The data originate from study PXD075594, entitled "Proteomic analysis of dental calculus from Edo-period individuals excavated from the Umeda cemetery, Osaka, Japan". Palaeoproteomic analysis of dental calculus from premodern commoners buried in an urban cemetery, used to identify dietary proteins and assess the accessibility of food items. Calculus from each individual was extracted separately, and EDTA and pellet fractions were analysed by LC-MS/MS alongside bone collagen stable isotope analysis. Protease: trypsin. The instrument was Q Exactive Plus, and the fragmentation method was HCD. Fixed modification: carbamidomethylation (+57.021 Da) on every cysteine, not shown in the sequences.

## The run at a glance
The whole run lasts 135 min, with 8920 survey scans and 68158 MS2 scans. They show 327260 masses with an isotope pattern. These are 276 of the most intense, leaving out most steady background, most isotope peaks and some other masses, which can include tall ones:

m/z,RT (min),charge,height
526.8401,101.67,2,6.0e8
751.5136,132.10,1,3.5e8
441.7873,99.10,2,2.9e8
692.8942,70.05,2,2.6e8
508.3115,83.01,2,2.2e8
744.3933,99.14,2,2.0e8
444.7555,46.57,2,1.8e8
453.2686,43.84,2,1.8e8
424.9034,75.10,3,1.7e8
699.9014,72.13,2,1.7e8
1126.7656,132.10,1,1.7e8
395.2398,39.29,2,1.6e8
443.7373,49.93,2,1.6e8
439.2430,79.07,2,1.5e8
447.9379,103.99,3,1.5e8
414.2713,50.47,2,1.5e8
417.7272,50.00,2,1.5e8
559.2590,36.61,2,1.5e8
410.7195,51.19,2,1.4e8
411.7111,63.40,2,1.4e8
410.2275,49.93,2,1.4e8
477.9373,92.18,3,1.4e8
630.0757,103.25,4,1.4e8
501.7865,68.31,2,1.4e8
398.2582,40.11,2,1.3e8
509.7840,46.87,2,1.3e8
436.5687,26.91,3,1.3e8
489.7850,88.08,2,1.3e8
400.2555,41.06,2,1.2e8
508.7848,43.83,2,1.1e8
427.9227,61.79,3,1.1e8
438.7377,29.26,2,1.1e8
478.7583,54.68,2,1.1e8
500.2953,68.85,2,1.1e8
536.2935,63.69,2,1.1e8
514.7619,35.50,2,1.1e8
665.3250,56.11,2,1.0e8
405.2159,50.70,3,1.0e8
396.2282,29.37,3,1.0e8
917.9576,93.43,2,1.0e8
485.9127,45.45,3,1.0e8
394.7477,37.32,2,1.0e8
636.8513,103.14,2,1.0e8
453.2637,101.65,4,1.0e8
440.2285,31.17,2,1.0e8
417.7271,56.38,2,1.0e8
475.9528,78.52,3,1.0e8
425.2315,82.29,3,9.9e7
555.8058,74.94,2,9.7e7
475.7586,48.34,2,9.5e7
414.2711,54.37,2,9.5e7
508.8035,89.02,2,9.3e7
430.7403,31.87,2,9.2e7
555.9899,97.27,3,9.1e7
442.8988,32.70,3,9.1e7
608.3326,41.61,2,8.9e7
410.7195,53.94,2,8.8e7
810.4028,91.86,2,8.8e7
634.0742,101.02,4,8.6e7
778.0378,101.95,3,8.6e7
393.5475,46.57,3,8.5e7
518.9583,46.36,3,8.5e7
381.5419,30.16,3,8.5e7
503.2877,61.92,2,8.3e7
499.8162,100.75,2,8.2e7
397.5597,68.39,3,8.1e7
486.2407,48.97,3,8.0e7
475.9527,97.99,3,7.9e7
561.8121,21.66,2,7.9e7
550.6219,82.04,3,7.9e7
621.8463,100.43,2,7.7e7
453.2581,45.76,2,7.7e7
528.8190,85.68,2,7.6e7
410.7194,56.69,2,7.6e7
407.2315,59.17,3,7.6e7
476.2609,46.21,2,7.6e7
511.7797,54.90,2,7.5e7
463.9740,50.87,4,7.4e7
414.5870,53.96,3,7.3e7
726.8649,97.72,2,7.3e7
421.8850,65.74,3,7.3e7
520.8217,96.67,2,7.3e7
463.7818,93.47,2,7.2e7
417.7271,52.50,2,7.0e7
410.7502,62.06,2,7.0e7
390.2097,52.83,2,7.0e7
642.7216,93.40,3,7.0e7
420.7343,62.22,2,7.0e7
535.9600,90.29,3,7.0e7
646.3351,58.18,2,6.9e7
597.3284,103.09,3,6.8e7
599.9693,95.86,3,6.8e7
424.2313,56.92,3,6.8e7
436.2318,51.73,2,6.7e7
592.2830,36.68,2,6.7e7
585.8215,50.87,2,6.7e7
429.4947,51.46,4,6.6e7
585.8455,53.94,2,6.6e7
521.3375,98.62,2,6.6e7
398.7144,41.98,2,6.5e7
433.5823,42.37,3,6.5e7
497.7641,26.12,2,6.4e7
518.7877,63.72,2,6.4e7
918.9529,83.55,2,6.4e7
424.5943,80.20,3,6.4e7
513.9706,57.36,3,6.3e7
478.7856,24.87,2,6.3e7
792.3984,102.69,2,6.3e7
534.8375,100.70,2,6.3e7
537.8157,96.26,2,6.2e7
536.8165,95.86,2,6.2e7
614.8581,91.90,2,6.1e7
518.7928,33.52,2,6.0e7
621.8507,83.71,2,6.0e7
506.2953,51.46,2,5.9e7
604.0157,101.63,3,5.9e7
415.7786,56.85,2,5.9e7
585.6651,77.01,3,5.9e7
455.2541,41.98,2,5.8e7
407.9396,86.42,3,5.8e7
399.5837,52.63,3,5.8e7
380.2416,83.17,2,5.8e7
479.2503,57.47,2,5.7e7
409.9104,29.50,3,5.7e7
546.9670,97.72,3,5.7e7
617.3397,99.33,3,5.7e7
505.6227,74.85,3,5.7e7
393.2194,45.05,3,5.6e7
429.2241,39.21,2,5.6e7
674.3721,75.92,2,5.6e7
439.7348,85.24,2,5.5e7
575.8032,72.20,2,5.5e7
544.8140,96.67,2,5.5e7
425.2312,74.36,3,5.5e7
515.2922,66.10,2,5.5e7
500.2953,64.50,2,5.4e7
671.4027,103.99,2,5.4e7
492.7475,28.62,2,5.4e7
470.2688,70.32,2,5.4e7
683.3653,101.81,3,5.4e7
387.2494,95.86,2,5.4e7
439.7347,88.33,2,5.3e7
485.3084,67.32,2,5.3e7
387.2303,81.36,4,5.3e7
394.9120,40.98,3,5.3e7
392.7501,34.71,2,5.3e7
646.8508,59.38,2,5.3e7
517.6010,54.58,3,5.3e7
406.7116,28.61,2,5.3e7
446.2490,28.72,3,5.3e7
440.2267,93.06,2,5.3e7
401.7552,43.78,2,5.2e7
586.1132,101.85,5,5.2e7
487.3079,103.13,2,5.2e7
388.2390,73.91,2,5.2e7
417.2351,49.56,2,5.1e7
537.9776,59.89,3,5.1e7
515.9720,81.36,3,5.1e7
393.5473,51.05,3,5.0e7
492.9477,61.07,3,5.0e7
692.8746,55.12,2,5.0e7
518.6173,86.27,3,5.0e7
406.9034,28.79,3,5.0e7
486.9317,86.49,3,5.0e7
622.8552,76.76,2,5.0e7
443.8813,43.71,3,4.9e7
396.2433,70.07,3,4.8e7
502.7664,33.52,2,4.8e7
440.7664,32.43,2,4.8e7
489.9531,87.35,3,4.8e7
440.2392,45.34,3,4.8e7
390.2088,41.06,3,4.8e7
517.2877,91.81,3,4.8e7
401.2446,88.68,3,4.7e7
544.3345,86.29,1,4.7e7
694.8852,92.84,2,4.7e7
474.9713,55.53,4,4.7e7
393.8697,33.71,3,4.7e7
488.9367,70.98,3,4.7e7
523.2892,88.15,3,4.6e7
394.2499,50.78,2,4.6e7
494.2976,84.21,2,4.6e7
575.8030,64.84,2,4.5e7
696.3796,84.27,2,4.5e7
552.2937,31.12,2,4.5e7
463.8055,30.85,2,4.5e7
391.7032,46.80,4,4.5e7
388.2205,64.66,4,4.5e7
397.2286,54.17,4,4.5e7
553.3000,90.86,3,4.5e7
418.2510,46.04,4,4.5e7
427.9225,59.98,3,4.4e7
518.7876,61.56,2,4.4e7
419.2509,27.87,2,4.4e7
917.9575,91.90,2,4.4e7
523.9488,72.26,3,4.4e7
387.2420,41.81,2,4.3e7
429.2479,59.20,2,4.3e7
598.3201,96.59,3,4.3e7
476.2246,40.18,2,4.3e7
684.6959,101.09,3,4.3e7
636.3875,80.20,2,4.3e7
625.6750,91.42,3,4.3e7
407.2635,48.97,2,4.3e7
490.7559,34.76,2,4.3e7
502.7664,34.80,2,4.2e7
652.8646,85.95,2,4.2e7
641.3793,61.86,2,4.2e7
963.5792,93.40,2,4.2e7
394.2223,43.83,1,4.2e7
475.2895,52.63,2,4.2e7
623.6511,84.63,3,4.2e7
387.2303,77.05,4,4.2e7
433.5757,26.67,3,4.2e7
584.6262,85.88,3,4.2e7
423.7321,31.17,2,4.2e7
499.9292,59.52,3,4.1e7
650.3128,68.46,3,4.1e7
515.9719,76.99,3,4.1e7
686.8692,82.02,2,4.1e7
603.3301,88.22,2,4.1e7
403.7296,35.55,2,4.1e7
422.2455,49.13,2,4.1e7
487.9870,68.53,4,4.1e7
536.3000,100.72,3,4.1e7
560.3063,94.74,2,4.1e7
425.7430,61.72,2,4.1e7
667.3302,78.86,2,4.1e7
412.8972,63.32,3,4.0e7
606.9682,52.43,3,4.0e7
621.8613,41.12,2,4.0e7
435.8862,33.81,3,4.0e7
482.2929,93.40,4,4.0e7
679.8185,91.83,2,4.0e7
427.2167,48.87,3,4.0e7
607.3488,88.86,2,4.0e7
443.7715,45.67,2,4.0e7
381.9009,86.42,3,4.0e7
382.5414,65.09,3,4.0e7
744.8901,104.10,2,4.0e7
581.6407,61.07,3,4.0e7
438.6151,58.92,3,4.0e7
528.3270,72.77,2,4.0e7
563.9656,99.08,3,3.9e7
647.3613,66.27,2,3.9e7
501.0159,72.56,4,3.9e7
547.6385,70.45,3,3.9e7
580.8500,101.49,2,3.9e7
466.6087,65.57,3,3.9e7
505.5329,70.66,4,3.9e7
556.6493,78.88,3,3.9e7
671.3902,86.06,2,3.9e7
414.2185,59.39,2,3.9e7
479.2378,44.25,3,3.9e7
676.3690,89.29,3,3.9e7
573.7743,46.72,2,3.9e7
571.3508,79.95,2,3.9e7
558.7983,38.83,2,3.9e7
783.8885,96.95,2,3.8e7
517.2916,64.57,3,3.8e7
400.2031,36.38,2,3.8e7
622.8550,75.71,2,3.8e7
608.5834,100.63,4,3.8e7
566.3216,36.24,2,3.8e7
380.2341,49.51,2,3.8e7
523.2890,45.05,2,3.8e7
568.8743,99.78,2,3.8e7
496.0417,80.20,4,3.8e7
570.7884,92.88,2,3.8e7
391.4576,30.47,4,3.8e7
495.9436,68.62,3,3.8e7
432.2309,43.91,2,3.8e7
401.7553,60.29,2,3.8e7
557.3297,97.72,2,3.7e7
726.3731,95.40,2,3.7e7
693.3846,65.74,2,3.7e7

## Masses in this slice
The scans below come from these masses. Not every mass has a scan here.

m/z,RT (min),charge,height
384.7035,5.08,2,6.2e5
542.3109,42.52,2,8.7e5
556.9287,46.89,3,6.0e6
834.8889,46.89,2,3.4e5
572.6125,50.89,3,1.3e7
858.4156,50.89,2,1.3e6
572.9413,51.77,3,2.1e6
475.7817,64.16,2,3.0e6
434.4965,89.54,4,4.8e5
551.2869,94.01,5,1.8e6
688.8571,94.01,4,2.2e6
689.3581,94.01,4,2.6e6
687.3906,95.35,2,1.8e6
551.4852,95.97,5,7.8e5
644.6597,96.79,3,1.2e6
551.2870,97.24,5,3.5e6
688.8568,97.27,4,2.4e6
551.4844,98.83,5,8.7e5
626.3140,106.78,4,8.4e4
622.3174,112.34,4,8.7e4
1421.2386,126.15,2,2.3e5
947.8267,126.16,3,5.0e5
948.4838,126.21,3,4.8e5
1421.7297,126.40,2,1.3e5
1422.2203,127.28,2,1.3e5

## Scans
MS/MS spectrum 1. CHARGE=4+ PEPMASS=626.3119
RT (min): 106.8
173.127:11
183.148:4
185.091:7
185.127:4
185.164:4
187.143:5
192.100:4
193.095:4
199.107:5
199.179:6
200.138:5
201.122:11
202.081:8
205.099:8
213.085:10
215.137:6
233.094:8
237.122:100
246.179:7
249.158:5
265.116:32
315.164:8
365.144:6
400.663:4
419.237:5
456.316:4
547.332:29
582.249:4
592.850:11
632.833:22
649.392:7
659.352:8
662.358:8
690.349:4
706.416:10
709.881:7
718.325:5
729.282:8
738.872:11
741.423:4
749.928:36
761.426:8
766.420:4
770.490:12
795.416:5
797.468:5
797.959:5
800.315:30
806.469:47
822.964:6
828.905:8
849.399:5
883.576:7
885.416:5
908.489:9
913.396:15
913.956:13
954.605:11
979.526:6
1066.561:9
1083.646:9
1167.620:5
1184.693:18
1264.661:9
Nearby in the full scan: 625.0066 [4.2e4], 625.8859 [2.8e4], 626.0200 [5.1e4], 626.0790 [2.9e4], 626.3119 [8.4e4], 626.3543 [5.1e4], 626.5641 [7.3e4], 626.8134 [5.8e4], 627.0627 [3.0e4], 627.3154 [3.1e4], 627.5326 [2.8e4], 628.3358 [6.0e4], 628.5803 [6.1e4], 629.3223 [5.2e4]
Suggested sequence: IHESDM(ox)ALLPDPTSAFVDPFRK
Confidence: 99%
Annotation:
365.144 b6++
400.663 b7++
547.332 y4
582.249 b5
632.833 y11++
662.358 y5
690.349 y12++
729.282 b6
738.872 y13++
761.426 y6
795.416 y14++
800.315 b7
849.399 b8-CH4SO
908.489 y7
913.396 b8
979.526 y8
1066.561 y9
1167.620 y10
1264.661 y11

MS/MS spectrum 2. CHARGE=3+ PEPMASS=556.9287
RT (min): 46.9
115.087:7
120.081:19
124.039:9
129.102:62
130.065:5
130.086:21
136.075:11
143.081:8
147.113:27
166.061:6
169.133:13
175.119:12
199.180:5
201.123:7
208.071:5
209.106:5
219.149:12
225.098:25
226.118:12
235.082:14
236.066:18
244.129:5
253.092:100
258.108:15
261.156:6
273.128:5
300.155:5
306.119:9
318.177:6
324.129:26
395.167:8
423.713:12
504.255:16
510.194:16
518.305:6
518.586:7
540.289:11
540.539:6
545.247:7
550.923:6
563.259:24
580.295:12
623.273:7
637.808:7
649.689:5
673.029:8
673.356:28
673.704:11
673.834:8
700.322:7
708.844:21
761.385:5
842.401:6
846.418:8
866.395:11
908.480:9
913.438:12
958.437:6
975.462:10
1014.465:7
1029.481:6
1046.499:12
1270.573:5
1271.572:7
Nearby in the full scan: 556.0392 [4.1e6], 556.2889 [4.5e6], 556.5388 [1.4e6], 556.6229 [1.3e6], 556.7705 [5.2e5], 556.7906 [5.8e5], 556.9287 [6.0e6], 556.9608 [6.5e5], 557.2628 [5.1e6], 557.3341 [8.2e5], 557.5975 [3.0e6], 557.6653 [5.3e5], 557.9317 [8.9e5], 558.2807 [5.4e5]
Suggested sequence: DHAADLAEARDWGNK
Confidence: 99%
Annotation:
115.087 internal-AA-CO
129.102 y1-H2O
130.086 y1-NH3
143.081 internal-AA
147.113 y1
225.098 a2
235.082 b2-H2O
244.129 y2-NH3
253.092 b2
258.108 internal-AAD
261.156 y2
300.155 internal-ADL
306.119 b3-H2O
318.177 y3
324.129 b3
395.167 b4
423.713 y7++
504.255 y4
510.194 b5
518.586 y14+++
550.923 precursor-H2O+++
580.295 y10++
623.273 b6
637.808 y11++
708.844 y13++
846.418 y7
958.437 y8-NH3
975.462 y8
1029.481 y9-NH3
1046.499 y9

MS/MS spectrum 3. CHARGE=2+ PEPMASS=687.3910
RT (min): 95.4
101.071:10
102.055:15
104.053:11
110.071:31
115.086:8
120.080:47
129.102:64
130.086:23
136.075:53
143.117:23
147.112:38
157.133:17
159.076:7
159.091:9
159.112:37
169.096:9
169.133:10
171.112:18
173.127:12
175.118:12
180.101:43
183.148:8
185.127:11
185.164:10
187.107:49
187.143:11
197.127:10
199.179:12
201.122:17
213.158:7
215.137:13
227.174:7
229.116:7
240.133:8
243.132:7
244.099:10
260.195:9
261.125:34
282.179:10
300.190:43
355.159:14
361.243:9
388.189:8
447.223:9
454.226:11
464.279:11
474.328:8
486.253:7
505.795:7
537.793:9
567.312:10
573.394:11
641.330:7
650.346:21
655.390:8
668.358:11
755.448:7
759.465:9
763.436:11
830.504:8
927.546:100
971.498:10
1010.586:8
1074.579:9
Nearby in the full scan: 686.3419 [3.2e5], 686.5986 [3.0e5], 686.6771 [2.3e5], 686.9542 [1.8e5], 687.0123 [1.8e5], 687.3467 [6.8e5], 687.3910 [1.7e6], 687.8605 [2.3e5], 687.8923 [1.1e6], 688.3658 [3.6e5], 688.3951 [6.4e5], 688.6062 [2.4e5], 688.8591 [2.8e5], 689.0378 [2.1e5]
Suggested sequence: SVIM(ox)PAADVLTIK
Confidence: 99%
Annotation:
104.053 imm(M)
129.102 y1-H2O
130.086 y1-NH3
147.112 y1
159.112 a2
169.096 b2-H2O
187.107 b2
240.133 internal-PAA
260.195 y2
282.179 b3-H2O
300.190 b3
355.159 internal-PAAD
361.243 y3
447.223 b4
454.226 internal-PAADV
464.279 y9++
474.328 y4
505.795 y10-CH4SO++
537.793 y10++
567.312 internal-PAADVL
573.394 y5
655.390 precursor-CH4SO++
927.546 y9
1010.586 y10-CH4SO
1074.579 y10

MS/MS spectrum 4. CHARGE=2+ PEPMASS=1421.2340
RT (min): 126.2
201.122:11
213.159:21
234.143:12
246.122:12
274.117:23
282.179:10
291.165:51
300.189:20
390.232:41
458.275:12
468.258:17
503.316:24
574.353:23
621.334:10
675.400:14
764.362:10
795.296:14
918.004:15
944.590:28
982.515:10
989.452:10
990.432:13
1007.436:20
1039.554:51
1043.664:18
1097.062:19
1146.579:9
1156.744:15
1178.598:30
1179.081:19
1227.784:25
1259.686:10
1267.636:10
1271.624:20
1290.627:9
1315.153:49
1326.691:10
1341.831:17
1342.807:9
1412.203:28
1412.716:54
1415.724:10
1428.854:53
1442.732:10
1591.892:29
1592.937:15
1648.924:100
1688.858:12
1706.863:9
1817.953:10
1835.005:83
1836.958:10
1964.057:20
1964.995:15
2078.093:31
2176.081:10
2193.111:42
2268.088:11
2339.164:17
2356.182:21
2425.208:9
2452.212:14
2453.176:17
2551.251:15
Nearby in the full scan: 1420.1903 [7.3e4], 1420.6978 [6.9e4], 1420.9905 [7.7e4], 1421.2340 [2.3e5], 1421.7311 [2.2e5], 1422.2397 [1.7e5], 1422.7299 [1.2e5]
Suggested sequence: VLSWYDNEWGYSNALVRLTALVGSK
Confidence: 99%
Annotation:
201.122 internal-LS
213.159 b2
234.143 y2
246.122 internal-SW-CO
274.117 internal-SW
282.179 b3-H2O
291.165 y3
300.189 b3
390.232 y4
468.258 b4-H2O
503.316 y5
574.353 y6
675.400 y7
764.362 b6
918.004 y17++
944.590 y9
982.515 y18++
989.452 b8-H2O
990.432 b8-NH3
1007.436 b8
1039.554 y19++
1043.664 y10
1097.062 y20++
1156.744 y11
1178.598 y21++
1227.784 y12
1267.636 b22-NH3++
1271.624 y22++
1315.153 y23++
1341.831 y13
1412.203 precursor-H2O++
1412.716 precursor-NH3++
1428.854 y14
1591.892 y15
1648.924 y16
1817.953 y17-NH3
1835.005 y17
1964.057 y18
2078.093 y19
2176.081 y20-NH3
2193.111 y20
2268.088 b19
2339.164 b20
2356.182 y21
2452.212 b21
2551.251 b22

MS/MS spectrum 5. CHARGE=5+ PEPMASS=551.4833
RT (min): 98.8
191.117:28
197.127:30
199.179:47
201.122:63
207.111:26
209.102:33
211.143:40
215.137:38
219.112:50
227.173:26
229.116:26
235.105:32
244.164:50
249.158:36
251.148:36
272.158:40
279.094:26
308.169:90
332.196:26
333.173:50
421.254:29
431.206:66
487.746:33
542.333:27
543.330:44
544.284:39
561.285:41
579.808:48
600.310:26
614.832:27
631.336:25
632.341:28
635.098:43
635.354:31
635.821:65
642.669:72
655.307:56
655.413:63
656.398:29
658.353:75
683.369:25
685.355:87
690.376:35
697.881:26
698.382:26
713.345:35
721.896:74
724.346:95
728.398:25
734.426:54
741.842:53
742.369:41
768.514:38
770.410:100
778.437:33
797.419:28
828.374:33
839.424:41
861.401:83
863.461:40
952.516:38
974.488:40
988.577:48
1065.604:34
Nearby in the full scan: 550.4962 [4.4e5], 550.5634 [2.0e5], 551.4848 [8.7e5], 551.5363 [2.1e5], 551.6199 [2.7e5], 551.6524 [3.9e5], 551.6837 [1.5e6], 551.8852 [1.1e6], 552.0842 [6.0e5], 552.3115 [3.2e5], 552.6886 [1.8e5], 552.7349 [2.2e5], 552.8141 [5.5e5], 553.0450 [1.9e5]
Suggested sequence: VAHIEYDPNRTAN(deam)IALLHYIDGEK
Confidence: 55%
Alternatives: VAHIEYDPN(deam)RTANIALLHYIDGEK [35%]; anything else [10%]
The peaks do not settle the modification site.
Annotation under the best match:
308.169 b3
333.173 y3
421.254 b4
431.206 y7++
487.746 y8++
544.284 y9++
561.285 y5
579.808 y10++
642.669 y17+++
655.307 internal-PNRTAN(deam)
685.355 y12-NH3++
713.345 b6
724.346 y6
741.842 b13++
828.374 b7
861.401 y7
974.488 y8

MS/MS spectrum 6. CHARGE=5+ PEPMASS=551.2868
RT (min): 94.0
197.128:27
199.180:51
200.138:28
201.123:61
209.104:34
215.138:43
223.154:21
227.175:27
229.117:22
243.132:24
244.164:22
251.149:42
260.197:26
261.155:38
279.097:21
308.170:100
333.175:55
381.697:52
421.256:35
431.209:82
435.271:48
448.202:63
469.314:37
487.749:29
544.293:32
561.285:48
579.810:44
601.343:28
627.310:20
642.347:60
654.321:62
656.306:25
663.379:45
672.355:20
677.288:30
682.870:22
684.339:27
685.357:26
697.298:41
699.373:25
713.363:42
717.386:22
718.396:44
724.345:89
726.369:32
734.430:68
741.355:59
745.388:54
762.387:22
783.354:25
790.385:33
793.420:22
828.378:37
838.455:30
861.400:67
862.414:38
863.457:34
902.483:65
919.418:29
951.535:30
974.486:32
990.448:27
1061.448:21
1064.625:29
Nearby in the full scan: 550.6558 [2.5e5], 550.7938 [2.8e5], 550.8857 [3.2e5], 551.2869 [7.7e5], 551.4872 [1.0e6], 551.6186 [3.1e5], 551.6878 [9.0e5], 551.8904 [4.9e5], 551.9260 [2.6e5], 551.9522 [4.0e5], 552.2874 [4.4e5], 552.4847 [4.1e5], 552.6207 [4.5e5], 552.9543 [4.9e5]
Suggested sequence: VAHIEYDPNRTANIALLHYIDGEK
Confidence: 99%
Annotation:
308.170 b3
333.175 y3
421.256 b4
431.209 y7++
435.271 internal-ALLH
448.202 y4
487.749 y8++
544.293 y9++
561.285 y5
579.810 y10++
642.347 y17+++
684.339 b12++
713.363 b6
724.345 y6
741.355 b13++
828.378 b7
861.400 y7
974.486 y8

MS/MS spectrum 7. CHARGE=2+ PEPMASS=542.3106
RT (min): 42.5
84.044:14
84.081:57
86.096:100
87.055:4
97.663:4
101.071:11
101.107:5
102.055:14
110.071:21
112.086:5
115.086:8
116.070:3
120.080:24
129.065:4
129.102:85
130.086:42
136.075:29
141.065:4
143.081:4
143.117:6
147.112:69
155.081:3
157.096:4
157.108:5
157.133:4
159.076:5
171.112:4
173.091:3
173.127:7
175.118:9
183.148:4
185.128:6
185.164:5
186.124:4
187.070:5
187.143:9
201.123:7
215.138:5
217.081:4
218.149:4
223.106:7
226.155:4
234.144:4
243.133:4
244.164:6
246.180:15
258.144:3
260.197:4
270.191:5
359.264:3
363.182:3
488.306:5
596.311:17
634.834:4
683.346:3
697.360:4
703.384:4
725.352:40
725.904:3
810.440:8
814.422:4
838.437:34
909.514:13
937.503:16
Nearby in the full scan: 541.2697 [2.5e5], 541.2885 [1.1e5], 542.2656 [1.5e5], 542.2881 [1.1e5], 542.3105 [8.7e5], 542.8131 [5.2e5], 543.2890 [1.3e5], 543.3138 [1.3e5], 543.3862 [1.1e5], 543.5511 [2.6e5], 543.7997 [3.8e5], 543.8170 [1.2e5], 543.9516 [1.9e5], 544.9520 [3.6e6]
Suggested sequence: RLPGGDELVK
Confidence: 80%
Alternatives: anything else [20%]
Annotation:
84.044 imm(E-H2O)
84.081 imm(K-NH3)
86.096 imm(L/I)
101.107 imm(K)
102.055 imm(E)
112.086 imm(R-NH3)
129.102 y1-H2O
130.086 y1-NH3
147.112 y1
155.081 internal-PG
215.138 internal-EL-CO
243.133 internal-EL
246.180 y2
270.191 b2
359.264 y3
363.182 b7++
488.306 y4
596.311 b6
697.360 a7
725.352 b7
810.440 a8
814.422 y8
838.437 b8
909.514 a9
937.503 b9

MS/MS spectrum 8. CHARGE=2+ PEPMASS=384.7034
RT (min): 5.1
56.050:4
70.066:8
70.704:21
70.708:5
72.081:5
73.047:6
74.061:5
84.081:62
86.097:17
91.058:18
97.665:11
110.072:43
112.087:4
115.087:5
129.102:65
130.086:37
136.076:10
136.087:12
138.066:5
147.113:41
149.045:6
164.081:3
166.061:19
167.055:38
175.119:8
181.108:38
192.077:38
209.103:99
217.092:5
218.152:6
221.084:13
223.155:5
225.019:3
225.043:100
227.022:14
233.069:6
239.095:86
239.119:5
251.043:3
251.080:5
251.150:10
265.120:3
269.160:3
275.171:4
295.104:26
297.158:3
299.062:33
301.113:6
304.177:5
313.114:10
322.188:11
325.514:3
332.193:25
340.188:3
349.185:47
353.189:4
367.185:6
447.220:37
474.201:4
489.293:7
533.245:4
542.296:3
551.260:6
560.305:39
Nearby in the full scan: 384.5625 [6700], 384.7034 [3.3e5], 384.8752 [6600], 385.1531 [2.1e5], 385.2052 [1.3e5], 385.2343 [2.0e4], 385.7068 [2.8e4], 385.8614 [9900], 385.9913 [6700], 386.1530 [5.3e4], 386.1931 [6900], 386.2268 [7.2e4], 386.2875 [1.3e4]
Suggested sequence: AHLDGGAK
Confidence: 50%
Alternatives: AHIDGGAK [50%]
These differ only by I and L, which have the same mass.
Annotation under the best match:
84.081 imm(K-NH3)
86.097 imm(L/I)
110.072 imm(H)
129.102 y1-H2O
130.086 y1-NH3
147.113 y1
181.108 a2
209.103 b2
218.152 y2
275.171 y3
301.113 internal-DGGA
304.177 b3-H2O
322.188 b3
332.193 y4
349.185 y7++
447.220 y5
533.245 b6-H2O
542.296 y6-H2O
551.260 b6
560.305 y6

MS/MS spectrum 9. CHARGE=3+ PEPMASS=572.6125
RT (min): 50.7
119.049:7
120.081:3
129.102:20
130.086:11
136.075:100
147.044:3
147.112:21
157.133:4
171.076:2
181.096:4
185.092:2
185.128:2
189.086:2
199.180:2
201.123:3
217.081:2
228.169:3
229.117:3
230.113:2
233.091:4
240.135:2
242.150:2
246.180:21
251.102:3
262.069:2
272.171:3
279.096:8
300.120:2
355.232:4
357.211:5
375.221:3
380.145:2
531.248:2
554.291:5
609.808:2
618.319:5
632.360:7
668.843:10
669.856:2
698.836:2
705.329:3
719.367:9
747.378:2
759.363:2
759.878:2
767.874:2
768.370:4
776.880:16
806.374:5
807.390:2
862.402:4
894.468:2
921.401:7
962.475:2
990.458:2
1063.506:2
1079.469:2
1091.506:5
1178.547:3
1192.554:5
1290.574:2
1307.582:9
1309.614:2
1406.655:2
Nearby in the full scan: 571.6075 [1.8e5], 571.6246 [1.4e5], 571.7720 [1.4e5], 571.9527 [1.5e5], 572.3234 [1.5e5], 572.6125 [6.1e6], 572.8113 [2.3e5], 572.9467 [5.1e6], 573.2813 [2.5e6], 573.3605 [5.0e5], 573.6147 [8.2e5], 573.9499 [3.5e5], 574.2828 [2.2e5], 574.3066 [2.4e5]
Suggested sequence: YDTTQGRFDGTVEVK
Confidence: 99%
Annotation:
120.081 imm(F)
129.102 y1-H2O
130.086 y1-NH3
136.075 imm(Y)
147.112 y1
189.086 internal-DT-CO
201.123 internal-TV
217.081 internal-DT
228.169 y2-H2O
229.117 internal-VE
230.113 internal-TQ
246.180 y2
251.102 a2
279.096 b2
357.211 y3-H2O
375.221 y3
380.145 b3
554.291 y10++
609.808 y11-NH3++
618.319 y11++
632.360 y6
668.843 y12++
719.367 y13++
747.378 y7
767.874 y14-H2O++
768.370 y14-NH3++
776.880 y14++

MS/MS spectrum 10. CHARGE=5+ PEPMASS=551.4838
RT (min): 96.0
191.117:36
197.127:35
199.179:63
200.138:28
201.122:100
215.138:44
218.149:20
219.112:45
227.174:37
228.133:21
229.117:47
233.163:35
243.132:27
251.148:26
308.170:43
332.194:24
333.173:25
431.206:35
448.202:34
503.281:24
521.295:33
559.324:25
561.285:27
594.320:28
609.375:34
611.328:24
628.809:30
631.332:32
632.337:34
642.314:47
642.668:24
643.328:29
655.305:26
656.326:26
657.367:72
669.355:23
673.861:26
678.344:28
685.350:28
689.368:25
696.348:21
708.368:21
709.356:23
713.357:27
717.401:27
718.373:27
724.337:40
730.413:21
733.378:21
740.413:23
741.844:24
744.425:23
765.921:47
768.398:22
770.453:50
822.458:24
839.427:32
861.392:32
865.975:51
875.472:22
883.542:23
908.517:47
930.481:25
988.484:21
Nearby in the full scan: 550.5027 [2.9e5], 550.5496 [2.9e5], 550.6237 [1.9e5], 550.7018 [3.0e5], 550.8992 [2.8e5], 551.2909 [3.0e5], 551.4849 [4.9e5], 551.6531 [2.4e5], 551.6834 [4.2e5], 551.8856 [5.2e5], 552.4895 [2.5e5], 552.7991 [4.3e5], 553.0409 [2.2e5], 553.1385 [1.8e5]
Suggested sequence: VAHIEYDPN(deam)RTANIALLHYIDGEK
Confidence: 40%
Alternatives: VAHIEYDPNRTAN(deam)IALLHYIDGEK [40%]; anything else [20%]
The peaks do not settle the modification site.
Annotation under the best match:
308.170 b3
333.173 y3
431.206 y7++
448.202 y4
561.285 y5
642.668 y17+++
713.357 b6
724.337 y6
741.844 b13++
861.392 y7

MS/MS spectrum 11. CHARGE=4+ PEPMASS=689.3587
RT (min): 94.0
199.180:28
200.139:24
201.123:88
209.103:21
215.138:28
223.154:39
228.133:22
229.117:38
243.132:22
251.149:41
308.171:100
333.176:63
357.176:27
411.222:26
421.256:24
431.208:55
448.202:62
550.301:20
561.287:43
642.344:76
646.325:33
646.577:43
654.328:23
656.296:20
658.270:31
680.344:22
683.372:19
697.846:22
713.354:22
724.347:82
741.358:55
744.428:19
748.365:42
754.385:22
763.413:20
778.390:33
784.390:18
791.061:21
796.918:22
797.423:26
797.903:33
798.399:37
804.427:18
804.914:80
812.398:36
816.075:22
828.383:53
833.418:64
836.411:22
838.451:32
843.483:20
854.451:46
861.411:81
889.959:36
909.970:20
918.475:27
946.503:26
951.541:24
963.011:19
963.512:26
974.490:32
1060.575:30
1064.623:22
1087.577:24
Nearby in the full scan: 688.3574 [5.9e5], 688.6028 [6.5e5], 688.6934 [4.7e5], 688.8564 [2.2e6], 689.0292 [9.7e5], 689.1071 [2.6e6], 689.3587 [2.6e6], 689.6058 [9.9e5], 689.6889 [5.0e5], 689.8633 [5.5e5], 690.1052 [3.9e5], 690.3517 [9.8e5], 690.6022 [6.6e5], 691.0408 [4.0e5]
Suggested sequence: VAHIEYDPNRTANIALLHYIDGEK at M+2
Confidence: 99%
Annotation:
200.139 internal-NI-CO
201.123 internal-ID-CO
209.103 internal-AH
215.138 internal-IE-CO
223.154 internal-HI-CO
228.133 internal-NI
229.117 internal-ID
243.132 internal-IE
251.149 internal-HI
308.171 b3
333.176 y3
421.256 b4
431.208 y7++
448.202 y4
550.301 b5
561.287 y5
642.344 y17+++
646.325 y22++++
646.577 y22++++ iso1
654.328 internal-PNRTAN
713.354 b6
724.347 y6
741.358 b13++
797.903 b14++
798.399 b14++ iso1
828.383 b7
833.418 b15++
861.411 y7
889.959 b16++
946.503 b17++
963.011 y17++
963.512 y17++ iso1
974.490 y8
1087.577 y9

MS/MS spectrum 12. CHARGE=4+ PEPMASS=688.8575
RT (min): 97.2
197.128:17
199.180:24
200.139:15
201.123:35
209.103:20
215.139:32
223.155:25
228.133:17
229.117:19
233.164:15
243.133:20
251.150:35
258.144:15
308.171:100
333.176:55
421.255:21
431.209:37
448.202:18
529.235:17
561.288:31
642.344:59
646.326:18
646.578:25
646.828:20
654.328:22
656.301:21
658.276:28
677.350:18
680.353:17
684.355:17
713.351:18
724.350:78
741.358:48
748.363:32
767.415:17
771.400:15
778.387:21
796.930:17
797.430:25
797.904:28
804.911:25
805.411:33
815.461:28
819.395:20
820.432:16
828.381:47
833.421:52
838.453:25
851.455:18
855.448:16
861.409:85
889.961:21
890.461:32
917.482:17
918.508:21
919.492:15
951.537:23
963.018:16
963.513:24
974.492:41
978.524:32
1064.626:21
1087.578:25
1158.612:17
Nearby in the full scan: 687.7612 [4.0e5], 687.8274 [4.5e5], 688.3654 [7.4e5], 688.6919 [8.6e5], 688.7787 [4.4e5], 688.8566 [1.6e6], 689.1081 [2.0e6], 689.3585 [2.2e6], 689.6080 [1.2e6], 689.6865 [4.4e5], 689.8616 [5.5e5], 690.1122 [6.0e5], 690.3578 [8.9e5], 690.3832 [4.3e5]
The same neutral mass as scan 6, at another charge, but 3 min later. Shared peaks include scan 6's y3, y4, y5, y6, y7, y7++, y8 and y17+++.
Suggested sequence: VAHIEYDPNRTANIALLHYIDGEK
Confidence: 99%
Annotation:
200.139 internal-NI-CO
201.123 internal-ID-CO
209.103 internal-AH
215.139 internal-IE-CO
223.155 internal-HI-CO
228.133 internal-NI
229.117 internal-ID
243.133 internal-IE
251.150 internal-HI
258.144 y2-H2O
308.171 b3
333.176 y3
421.255 b4
431.209 y7++
448.202 y4
561.288 y5
642.344 y17+++
646.326 y22++++
646.578 y22++++ iso1
646.828 y22++++ iso2
654.328 internal-PNRTAN
684.355 precursor-H2O++++
713.351 b6
724.350 y6
741.358 b13++
797.904 b14++
828.381 b7
833.421 b15++
861.409 y7
889.961 b16++
890.461 b16++ iso1
963.018 y17++
963.513 y17++ iso1
974.492 y8
1087.578 y9
1158.612 y10

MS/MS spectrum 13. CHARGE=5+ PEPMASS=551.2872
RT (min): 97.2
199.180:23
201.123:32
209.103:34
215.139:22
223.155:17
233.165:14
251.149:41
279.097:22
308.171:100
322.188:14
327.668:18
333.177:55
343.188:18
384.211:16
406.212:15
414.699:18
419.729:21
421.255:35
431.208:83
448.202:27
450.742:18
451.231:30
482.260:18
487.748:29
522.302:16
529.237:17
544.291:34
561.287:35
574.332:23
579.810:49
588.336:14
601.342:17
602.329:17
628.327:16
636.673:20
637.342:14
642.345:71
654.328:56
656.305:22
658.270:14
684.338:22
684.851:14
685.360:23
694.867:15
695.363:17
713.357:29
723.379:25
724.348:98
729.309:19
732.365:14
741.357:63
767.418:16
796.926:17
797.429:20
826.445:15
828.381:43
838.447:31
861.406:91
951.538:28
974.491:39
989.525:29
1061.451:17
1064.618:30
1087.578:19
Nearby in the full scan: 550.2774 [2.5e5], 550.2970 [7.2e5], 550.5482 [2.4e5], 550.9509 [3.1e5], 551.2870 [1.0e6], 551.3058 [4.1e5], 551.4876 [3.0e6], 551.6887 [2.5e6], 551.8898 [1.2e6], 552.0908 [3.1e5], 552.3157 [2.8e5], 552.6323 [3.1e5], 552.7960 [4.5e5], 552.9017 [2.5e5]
The same neutral mass as scan 12, at another charge and at about the same time. Recurring here: scan 12's y4, y5, y6, y7, y7++, y8, y9 and y17+++.
Suggested sequence: VAHIEYDPNRTANIALLHYIDGEK
Confidence: 99%
Annotation:
209.103 internal-AH
223.155 internal-HI-CO
251.149 internal-HI
279.097 internal-YD
308.171 b3
322.188 internal-AHI
333.177 y3
414.699 b7++
421.255 b4
431.208 y7++
448.202 y4
451.231 internal-AHIE
487.748 y8++
529.237 internal-HYID
544.291 y9++
561.287 y5
579.810 y10++
642.345 y17+++
654.328 internal-PNRTAN
684.338 b12++
685.360 a6
713.357 b6
724.348 y6
741.357 b13++
828.381 b7
861.406 y7
974.491 y8
1087.578 y9

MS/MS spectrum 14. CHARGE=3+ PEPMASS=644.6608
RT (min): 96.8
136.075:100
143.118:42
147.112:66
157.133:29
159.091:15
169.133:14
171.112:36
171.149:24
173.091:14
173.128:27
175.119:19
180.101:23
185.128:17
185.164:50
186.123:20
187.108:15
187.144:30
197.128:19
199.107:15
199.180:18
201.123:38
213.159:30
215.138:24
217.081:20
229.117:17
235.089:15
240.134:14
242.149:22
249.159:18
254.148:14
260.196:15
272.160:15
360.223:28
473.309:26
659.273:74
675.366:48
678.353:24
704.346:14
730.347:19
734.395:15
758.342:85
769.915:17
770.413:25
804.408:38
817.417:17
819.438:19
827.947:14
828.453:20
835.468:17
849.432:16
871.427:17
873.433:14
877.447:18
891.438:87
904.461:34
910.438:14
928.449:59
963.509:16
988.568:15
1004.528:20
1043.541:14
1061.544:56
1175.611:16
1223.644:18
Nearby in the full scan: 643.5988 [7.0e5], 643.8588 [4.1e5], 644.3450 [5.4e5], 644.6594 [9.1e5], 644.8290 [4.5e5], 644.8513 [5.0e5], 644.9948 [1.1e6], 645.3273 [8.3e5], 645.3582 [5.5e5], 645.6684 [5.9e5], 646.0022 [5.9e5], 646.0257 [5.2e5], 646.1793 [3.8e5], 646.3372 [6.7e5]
Suggested sequence: HGFSTEVLGLSESDLGGVK
Confidence: 99%
Annotation:
147.112 y1
360.223 y4
473.309 y5
659.273 b6
675.366 y7
730.347 a7
758.342 b7
804.408 y8
871.427 b8
873.433 y9-H2O
891.438 y9
910.438 b9-H2O
928.449 b9
1004.528 y10
1043.541 y11-H2O
1061.544 y11

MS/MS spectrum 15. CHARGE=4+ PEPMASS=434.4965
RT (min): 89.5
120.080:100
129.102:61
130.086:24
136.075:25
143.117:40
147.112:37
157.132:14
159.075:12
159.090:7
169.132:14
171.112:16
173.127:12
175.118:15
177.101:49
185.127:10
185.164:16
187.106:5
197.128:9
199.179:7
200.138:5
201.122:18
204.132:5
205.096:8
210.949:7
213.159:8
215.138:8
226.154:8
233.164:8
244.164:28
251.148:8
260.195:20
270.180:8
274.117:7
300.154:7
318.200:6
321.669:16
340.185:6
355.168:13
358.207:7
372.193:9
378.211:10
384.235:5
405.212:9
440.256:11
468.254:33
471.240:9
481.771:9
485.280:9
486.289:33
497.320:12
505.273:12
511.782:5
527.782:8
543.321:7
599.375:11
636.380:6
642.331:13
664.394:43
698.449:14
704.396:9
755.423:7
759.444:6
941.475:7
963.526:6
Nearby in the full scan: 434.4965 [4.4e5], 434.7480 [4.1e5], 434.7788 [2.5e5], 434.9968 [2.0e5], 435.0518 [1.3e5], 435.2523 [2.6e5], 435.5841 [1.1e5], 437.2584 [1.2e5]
Suggested sequence: QSRIPVIADIHFNPK
Confidence: 99%
Annotation:
120.080 imm(F)
129.102 y1-H2O
130.086 y1-NH3
147.112 y1
226.154 y2-H2O
244.164 y2
300.154 internal-IAD
321.669 y5++
355.168 b3-NH3
358.207 y3
372.193 b3
378.211 y6++
468.254 b4-NH3
471.240 y8++
481.771 b9-H2O++
485.280 b4
505.273 y4
527.782 y9++
642.331 y5
755.423 y6
941.475 y8
963.526 b9-NH3

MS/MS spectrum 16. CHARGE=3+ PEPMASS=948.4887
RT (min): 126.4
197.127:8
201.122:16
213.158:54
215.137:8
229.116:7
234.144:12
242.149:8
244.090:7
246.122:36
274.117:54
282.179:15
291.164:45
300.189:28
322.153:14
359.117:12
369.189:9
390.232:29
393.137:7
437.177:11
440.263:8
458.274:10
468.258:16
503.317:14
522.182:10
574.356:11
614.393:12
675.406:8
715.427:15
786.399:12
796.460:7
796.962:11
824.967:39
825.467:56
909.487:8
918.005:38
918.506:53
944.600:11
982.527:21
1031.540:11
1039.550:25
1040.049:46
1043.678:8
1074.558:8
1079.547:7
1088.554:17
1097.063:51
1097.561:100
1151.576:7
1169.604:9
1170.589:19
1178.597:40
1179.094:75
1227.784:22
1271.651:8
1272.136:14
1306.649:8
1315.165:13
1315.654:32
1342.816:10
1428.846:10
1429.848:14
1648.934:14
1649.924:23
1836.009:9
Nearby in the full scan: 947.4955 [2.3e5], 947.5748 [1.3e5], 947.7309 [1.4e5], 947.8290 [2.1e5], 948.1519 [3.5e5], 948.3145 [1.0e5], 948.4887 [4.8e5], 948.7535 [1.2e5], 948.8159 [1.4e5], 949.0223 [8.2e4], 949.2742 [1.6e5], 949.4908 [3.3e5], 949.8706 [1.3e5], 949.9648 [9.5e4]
Suggested sequence: VLSWYDN(deam)EWGYSNALVRLTALVGSK at M+1
Confidence: 40%
Alternatives: VLSWYDNEWGYSNALVRLTALVGSK at M+2 [35%]; VLSWYDNEWGYSN(deam)ALVRLTALVGSK at M+1 [15%]
The extra dalton could be deamidation or an isotope peak.
Annotation under the best match:
197.127 internal-LT-H2O
201.122 internal-LS
213.158 b2
215.137 internal-LT
234.144 y2
246.122 internal-SW-CO
274.117 internal-SW
282.179 b3-H2O
291.164 y3
300.189 b3
390.232 y4
468.258 b4-H2O
503.317 y5
574.356 y6
614.393 y12++
675.406 y7
796.460 y15++
796.962 y15++ iso1
824.967 y16++
825.467 y16++ iso1
909.487 y17-NH3++
918.005 y17++
918.506 y17++ iso1
944.600 y9
982.527 y18++
1031.540 y19-NH3++
1040.049 y19++
1043.678 y10
1088.554 y20-H2O++
1097.561 y20++
1170.589 b20++
1179.094 y21++
1227.784 y12
1272.136 y22++
1306.649 y23-H2O++
1315.654 y23++
1428.846 y14
1429.848 y14 iso1
1648.934 y16
1649.924 y16 iso1

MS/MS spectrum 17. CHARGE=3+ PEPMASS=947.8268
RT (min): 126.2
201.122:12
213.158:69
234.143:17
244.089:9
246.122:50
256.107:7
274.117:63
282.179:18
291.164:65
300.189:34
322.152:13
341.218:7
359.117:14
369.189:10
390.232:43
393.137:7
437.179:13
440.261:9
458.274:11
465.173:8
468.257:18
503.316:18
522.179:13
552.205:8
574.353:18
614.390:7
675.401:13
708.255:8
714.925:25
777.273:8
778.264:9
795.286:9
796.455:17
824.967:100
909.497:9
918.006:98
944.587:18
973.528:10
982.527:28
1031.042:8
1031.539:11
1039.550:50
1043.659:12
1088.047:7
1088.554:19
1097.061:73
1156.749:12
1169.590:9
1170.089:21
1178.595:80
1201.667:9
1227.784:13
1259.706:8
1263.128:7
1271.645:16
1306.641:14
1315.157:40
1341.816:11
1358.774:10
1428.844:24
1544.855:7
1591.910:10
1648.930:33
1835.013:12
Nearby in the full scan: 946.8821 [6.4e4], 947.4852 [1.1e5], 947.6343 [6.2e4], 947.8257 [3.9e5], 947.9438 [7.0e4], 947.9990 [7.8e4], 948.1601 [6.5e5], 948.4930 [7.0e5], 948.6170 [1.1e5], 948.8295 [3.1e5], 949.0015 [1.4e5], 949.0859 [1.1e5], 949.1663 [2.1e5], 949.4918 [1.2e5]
The same neutral mass as scan 4, at another charge and at about the same time. The peaks in common include scan 4's y17, y17++, y18++, y19++, y20++, y21++, y22++ and y23++.
Suggested sequence: VLSWYDNEWGYSNALVRLTALVGSK
Confidence: 99%
Annotation:
201.122 internal-LS
213.158 b2
234.143 y2
244.089 internal-NE
246.122 internal-SW-CO
256.107 internal-SW-H2O
274.117 internal-SW
282.179 b3-H2O
291.164 y3
300.189 b3
341.218 internal-ALVG
359.117 internal-DNE
390.232 y4
393.137 internal-YDN
437.179 internal-SWY
465.173 internal-WYD
468.257 b4-H2O
503.316 y5
522.179 internal-YDNE
552.205 internal-SWYD
574.353 y6
614.390 y12++
675.401 y7
714.925 y14++
796.455 y15++
824.967 y16++
909.497 y17-NH3++
918.006 y17++
944.587 y9
973.528 y18-H2O++
982.527 y18++
1031.042 y19-NH3++
1031.539 y19-NH3++ iso1
1039.550 y19++
1043.659 y10
1088.047 y20-H2O++
1088.554 y20-NH3++
1097.061 y20++
1156.749 y11
1169.590 y21-H2O++
1170.089 y21-H2O++ iso1
1178.595 y21++
1227.784 y12
1263.128 y22-NH3++
1271.645 y22++
1306.641 y23-NH3++
1315.157 y23++
1341.816 y13
1428.844 y14
1591.910 y15
1648.930 y16
1835.013 y17

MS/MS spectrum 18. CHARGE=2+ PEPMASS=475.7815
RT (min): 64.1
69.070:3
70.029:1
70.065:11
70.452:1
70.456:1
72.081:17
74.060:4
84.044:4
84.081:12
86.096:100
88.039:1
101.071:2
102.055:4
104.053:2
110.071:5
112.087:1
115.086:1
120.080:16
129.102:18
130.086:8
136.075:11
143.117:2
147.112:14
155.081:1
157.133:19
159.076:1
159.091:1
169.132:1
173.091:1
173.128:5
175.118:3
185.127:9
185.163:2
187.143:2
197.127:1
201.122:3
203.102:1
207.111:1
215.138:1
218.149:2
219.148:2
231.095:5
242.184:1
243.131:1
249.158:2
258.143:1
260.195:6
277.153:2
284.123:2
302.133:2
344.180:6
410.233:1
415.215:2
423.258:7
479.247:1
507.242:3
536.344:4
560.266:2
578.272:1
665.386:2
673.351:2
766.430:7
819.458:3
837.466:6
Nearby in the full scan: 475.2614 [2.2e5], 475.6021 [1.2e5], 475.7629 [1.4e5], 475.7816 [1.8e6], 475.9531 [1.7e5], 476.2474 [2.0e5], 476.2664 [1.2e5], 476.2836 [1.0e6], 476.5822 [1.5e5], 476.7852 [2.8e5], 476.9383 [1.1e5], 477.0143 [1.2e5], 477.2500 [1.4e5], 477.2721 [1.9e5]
Suggested sequence: IATEIYLK
Confidence: 99%
Annotation:
74.060 imm(T)
84.044 imm(E-H2O)
84.081 imm(K-NH3)
86.096 imm(L/I)
102.055 imm(E)
129.102 y1-H2O
130.086 y1-NH3
136.075 imm(Y)
147.112 y1
155.081 internal-AT-H2O
157.133 a2
173.091 internal-AT
185.127 b2
203.102 internal-TE-CO
215.138 internal-EI-CO
231.095 internal-TE
242.184 y2-H2O
243.131 internal-EI
249.158 internal-IY-CO
260.195 y2
277.153 internal-IY
284.123 internal-ATE-H2O
302.133 internal-ATE
344.180 internal-TEI
410.233 y7-H2O++
415.215 b4
423.258 y3
507.242 internal-TEIY
536.344 y4
665.386 y5
673.351 b6-H2O
766.430 y6
819.458 y7-H2O
837.466 y7

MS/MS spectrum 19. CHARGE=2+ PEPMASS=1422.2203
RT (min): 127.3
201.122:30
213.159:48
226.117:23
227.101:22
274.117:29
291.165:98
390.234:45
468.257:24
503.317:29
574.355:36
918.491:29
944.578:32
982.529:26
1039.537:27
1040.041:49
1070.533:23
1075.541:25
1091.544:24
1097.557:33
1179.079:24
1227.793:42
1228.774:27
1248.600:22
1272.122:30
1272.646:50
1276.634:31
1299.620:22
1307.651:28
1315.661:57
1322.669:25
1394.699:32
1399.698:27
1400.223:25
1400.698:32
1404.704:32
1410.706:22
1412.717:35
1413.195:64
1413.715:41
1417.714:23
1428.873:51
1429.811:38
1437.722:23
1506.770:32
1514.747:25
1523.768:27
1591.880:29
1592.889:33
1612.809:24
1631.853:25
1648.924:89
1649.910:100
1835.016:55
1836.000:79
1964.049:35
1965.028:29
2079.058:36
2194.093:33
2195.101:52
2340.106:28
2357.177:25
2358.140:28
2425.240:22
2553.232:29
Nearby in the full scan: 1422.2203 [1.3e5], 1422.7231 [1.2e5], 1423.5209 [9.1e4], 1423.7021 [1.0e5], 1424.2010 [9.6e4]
Suggested sequence: VLSWYDNEWGYSN(deam)ALVRLTALVGSK at M+1
Confidence: 85%
Alternatives: anything else [15%]
Annotation:
201.122 internal-LS
213.159 b2
274.117 internal-SW
291.165 y3
390.234 y4
468.257 b4-H2O
503.317 y5
574.355 y6
918.491 y17++
944.578 y9
1040.041 y19++
1097.557 y20++
1179.079 y21++
1227.793 y12
1272.122 y22++
1276.634 b22++
1315.661 y23++
1412.717 precursor-H2O++
1413.195 precursor-NH3++
1429.811 y14
1592.889 y15
1649.910 y16
1836.000 y17
1965.028 y18
2079.058 y19
2194.093 y20
2195.101 y20 iso1
2340.106 b20
2357.177 y21

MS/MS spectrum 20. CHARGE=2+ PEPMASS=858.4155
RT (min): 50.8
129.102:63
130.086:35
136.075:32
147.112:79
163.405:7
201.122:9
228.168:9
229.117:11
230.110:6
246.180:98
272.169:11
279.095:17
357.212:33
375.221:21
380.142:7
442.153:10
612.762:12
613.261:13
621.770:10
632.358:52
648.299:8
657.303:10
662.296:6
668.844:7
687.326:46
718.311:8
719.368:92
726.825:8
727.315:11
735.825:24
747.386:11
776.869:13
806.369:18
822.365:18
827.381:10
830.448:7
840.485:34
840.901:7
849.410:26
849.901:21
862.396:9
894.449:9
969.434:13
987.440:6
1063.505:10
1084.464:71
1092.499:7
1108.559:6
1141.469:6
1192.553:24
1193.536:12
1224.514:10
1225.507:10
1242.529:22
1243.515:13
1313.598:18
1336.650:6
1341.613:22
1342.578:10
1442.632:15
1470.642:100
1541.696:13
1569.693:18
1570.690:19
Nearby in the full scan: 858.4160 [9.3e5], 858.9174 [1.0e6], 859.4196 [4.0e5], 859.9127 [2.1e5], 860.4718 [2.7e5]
The same neutral mass as scan 9, at another charge and at about the same time. Recurring here: scan 9's y1, y2, y3, y6, y7, y12++, y13++ and y14++.
Suggested sequence: YDTTQGRFDGTVEVK
Confidence: 99%
Annotation:
129.102 y1-H2O
130.086 y1-NH3
136.075 imm(Y)
147.112 y1
201.122 internal-TV
228.168 y2-H2O
229.117 internal-VE
230.110 internal-TQ
246.180 y2
279.095 b2
357.212 y3-H2O
375.221 y3
380.142 b3
612.762 b11-H2O++
613.261 b11-NH3++
621.770 b11++
632.358 y6
662.296 b12-H2O++
668.844 y12++
719.368 y13++
726.825 b13-H2O++
727.315 b13-NH3++
735.825 b13++
747.386 y7
776.869 y14++
822.365 b7
849.410 precursor-H2O++
849.901 precursor-NH3++
894.449 y8
969.434 b8
1084.464 b9
1141.469 b10
1224.514 b11-H2O
1225.507 b11-NH3
1242.529 b11
1313.598 a12
1341.613 b12
1470.642 b13
1569.693 b14
1570.690 b14 iso1

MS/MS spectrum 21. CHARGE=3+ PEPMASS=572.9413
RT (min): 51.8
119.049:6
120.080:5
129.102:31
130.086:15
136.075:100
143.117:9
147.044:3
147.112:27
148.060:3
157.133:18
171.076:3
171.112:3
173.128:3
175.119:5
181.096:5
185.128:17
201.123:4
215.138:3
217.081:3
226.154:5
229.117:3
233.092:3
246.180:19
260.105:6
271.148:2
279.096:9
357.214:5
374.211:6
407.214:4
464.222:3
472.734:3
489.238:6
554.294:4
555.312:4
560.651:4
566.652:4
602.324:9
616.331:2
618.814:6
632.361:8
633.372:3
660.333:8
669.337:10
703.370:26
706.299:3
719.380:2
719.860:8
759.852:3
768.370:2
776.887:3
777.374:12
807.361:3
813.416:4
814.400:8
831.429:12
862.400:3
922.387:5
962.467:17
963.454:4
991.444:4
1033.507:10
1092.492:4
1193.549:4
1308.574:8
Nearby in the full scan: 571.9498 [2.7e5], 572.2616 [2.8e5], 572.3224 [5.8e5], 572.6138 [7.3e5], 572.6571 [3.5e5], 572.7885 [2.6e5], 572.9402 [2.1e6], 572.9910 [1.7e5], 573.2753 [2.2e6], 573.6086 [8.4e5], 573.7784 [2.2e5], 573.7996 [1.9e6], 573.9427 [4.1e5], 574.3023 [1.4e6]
Compared with scan 20, the neutral mass is about 0.99 Da heavier. Shared peaks include scan 20's b2, y1, y2 and y6. Shifted by that mass, divided by the ion's charge: scan 20's y12++ to 669.337, y13++ to 719.860, y14++ to 777.374.
Suggested sequence: YDTTQ(deam)GRFDGTVEVK
Confidence: 98%
Annotation:
120.080 imm(F)
129.102 y1-H2O
130.086 y1-NH3
136.075 imm(Y)
147.112 y1
173.128 internal-TV-CO
201.123 internal-TV
217.081 internal-DT
229.117 internal-VE
246.180 y2
279.096 b2
357.214 y3-H2O
554.294 y10++
618.814 y11++
632.361 y6
660.333 y12-H2O++
669.337 y12++
719.860 y13++
768.370 y14-H2O++
777.374 y14++

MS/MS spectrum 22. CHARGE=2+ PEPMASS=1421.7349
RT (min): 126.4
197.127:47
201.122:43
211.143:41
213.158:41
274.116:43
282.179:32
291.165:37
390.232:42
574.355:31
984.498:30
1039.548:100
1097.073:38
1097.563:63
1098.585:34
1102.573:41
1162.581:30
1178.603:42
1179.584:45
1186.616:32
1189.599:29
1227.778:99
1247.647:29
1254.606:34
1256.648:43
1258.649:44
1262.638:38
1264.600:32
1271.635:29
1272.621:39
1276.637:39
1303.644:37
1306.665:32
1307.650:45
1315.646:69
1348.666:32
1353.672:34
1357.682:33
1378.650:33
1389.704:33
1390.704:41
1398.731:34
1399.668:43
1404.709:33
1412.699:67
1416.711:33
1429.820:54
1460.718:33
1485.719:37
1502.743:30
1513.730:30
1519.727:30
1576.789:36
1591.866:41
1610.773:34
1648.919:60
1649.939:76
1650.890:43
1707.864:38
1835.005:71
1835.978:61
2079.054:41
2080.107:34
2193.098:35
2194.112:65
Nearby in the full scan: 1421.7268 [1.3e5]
Suggested sequence: VLSWYDNEWGYSNALVRLTALVGSK at M+1
Confidence: 60%
Alternatives: VLSWYDNEWGYSN(deam)ALVRLTALVGSK [25%]
The extra dalton could be deamidation or an isotope peak.
Annotation under the best match:
213.158 b2
282.179 b3-H2O
291.165 y3
390.232 y4
574.355 y6
1039.548 y19++
1097.073 y20++
1178.603 y21++
1227.778 y12
1262.638 y22-H2O++
1271.635 y22++
1412.699 precursor-NH3++
1648.919 y16
1835.005 y17
2193.098 y20
2194.112 y20 iso1

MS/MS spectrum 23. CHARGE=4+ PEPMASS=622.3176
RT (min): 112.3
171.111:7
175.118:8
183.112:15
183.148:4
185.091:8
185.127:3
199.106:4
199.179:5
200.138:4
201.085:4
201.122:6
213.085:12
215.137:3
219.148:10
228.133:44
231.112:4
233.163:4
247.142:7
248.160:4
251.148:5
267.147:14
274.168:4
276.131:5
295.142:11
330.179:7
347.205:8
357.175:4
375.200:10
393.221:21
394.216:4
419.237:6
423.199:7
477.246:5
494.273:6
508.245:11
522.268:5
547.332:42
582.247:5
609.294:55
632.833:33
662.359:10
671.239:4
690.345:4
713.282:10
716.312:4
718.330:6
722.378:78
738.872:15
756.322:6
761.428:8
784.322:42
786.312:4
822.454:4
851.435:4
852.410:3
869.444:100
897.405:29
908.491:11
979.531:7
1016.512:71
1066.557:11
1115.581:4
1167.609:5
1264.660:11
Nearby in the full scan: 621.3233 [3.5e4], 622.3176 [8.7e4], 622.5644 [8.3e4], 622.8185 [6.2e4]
Relative to scan 1, this peptide measures about 15.98 Da lighter. The peaks in common include that scan's y7, y8, y9, y10, y11, y11++, y12++ and y13++. Shifted by that mass: scan 1's b7 to 784.322, b8 to 897.405.
Suggested sequence: IHESDMALLPDPTSAFVDPFRK
Confidence: 99%
Annotation:
251.148 b2
274.168 y4++
357.175 internal-PTSA
547.332 y4
582.247 b5
632.833 y11++
662.359 y5
690.345 y12++
713.282 b6
738.872 y13++
761.428 y6
784.322 b7
897.405 b8
908.491 y7
979.531 y8
1066.557 y9
1167.609 y10
1264.660 y11

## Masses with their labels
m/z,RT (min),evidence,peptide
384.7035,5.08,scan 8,AHLDGGAK (I or L uncertain)
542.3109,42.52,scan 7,RLPGGDELVK (uncertain)
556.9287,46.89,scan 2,DHAADLAEARDWGNK
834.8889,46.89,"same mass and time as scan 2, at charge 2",DHAADLAEARDWGNK
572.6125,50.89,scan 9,YDTTQGRFDGTVEVK
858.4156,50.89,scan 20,YDTTQGRFDGTVEVK
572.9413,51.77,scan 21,YDTTQ(deam)GRFDGTVEVK
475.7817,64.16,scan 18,IATEIYLK
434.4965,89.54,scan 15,QSRIPVIADIHFNPK
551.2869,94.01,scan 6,VAHIEYDPNRTANIALLHYIDGEK
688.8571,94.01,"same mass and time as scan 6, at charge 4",VAHIEYDPNRTANIALLHYIDGEK
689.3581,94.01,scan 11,VAHIEYDPNRTANIALLHYIDGEK at M+2
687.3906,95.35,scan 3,SVIM(ox)PAADVLTIK
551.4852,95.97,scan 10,VAHIEYDPN(deam)RTANIALLHYIDGEK (site uncertain)
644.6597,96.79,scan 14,HGFSTEVLGLSESDLGGVK
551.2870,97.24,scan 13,VAHIEYDPNRTANIALLHYIDGEK
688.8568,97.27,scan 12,VAHIEYDPNRTANIALLHYIDGEK
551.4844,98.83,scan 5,VAHIEYDPNRTAN(deam)IALLHYIDGEK (site uncertain)
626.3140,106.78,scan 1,IHESDM(ox)ALLPDPTSAFVDPFRK
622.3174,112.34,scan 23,IHESDMALLPDPTSAFVDPFRK
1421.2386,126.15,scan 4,VLSWYDNEWGYSNALVRLTALVGSK
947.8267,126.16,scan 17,VLSWYDNEWGYSNALVRLTALVGSK
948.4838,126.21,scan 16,VLSWYDN(deam)EWGYSNALVRLTALVGSK at M+1 (uncertain)
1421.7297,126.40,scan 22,VLSWYDNEWGYSNALVRLTALVGSK at M+1 (uncertain)
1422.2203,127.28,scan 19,VLSWYDNEWGYSN(deam)ALVRLTALVGSK at M+1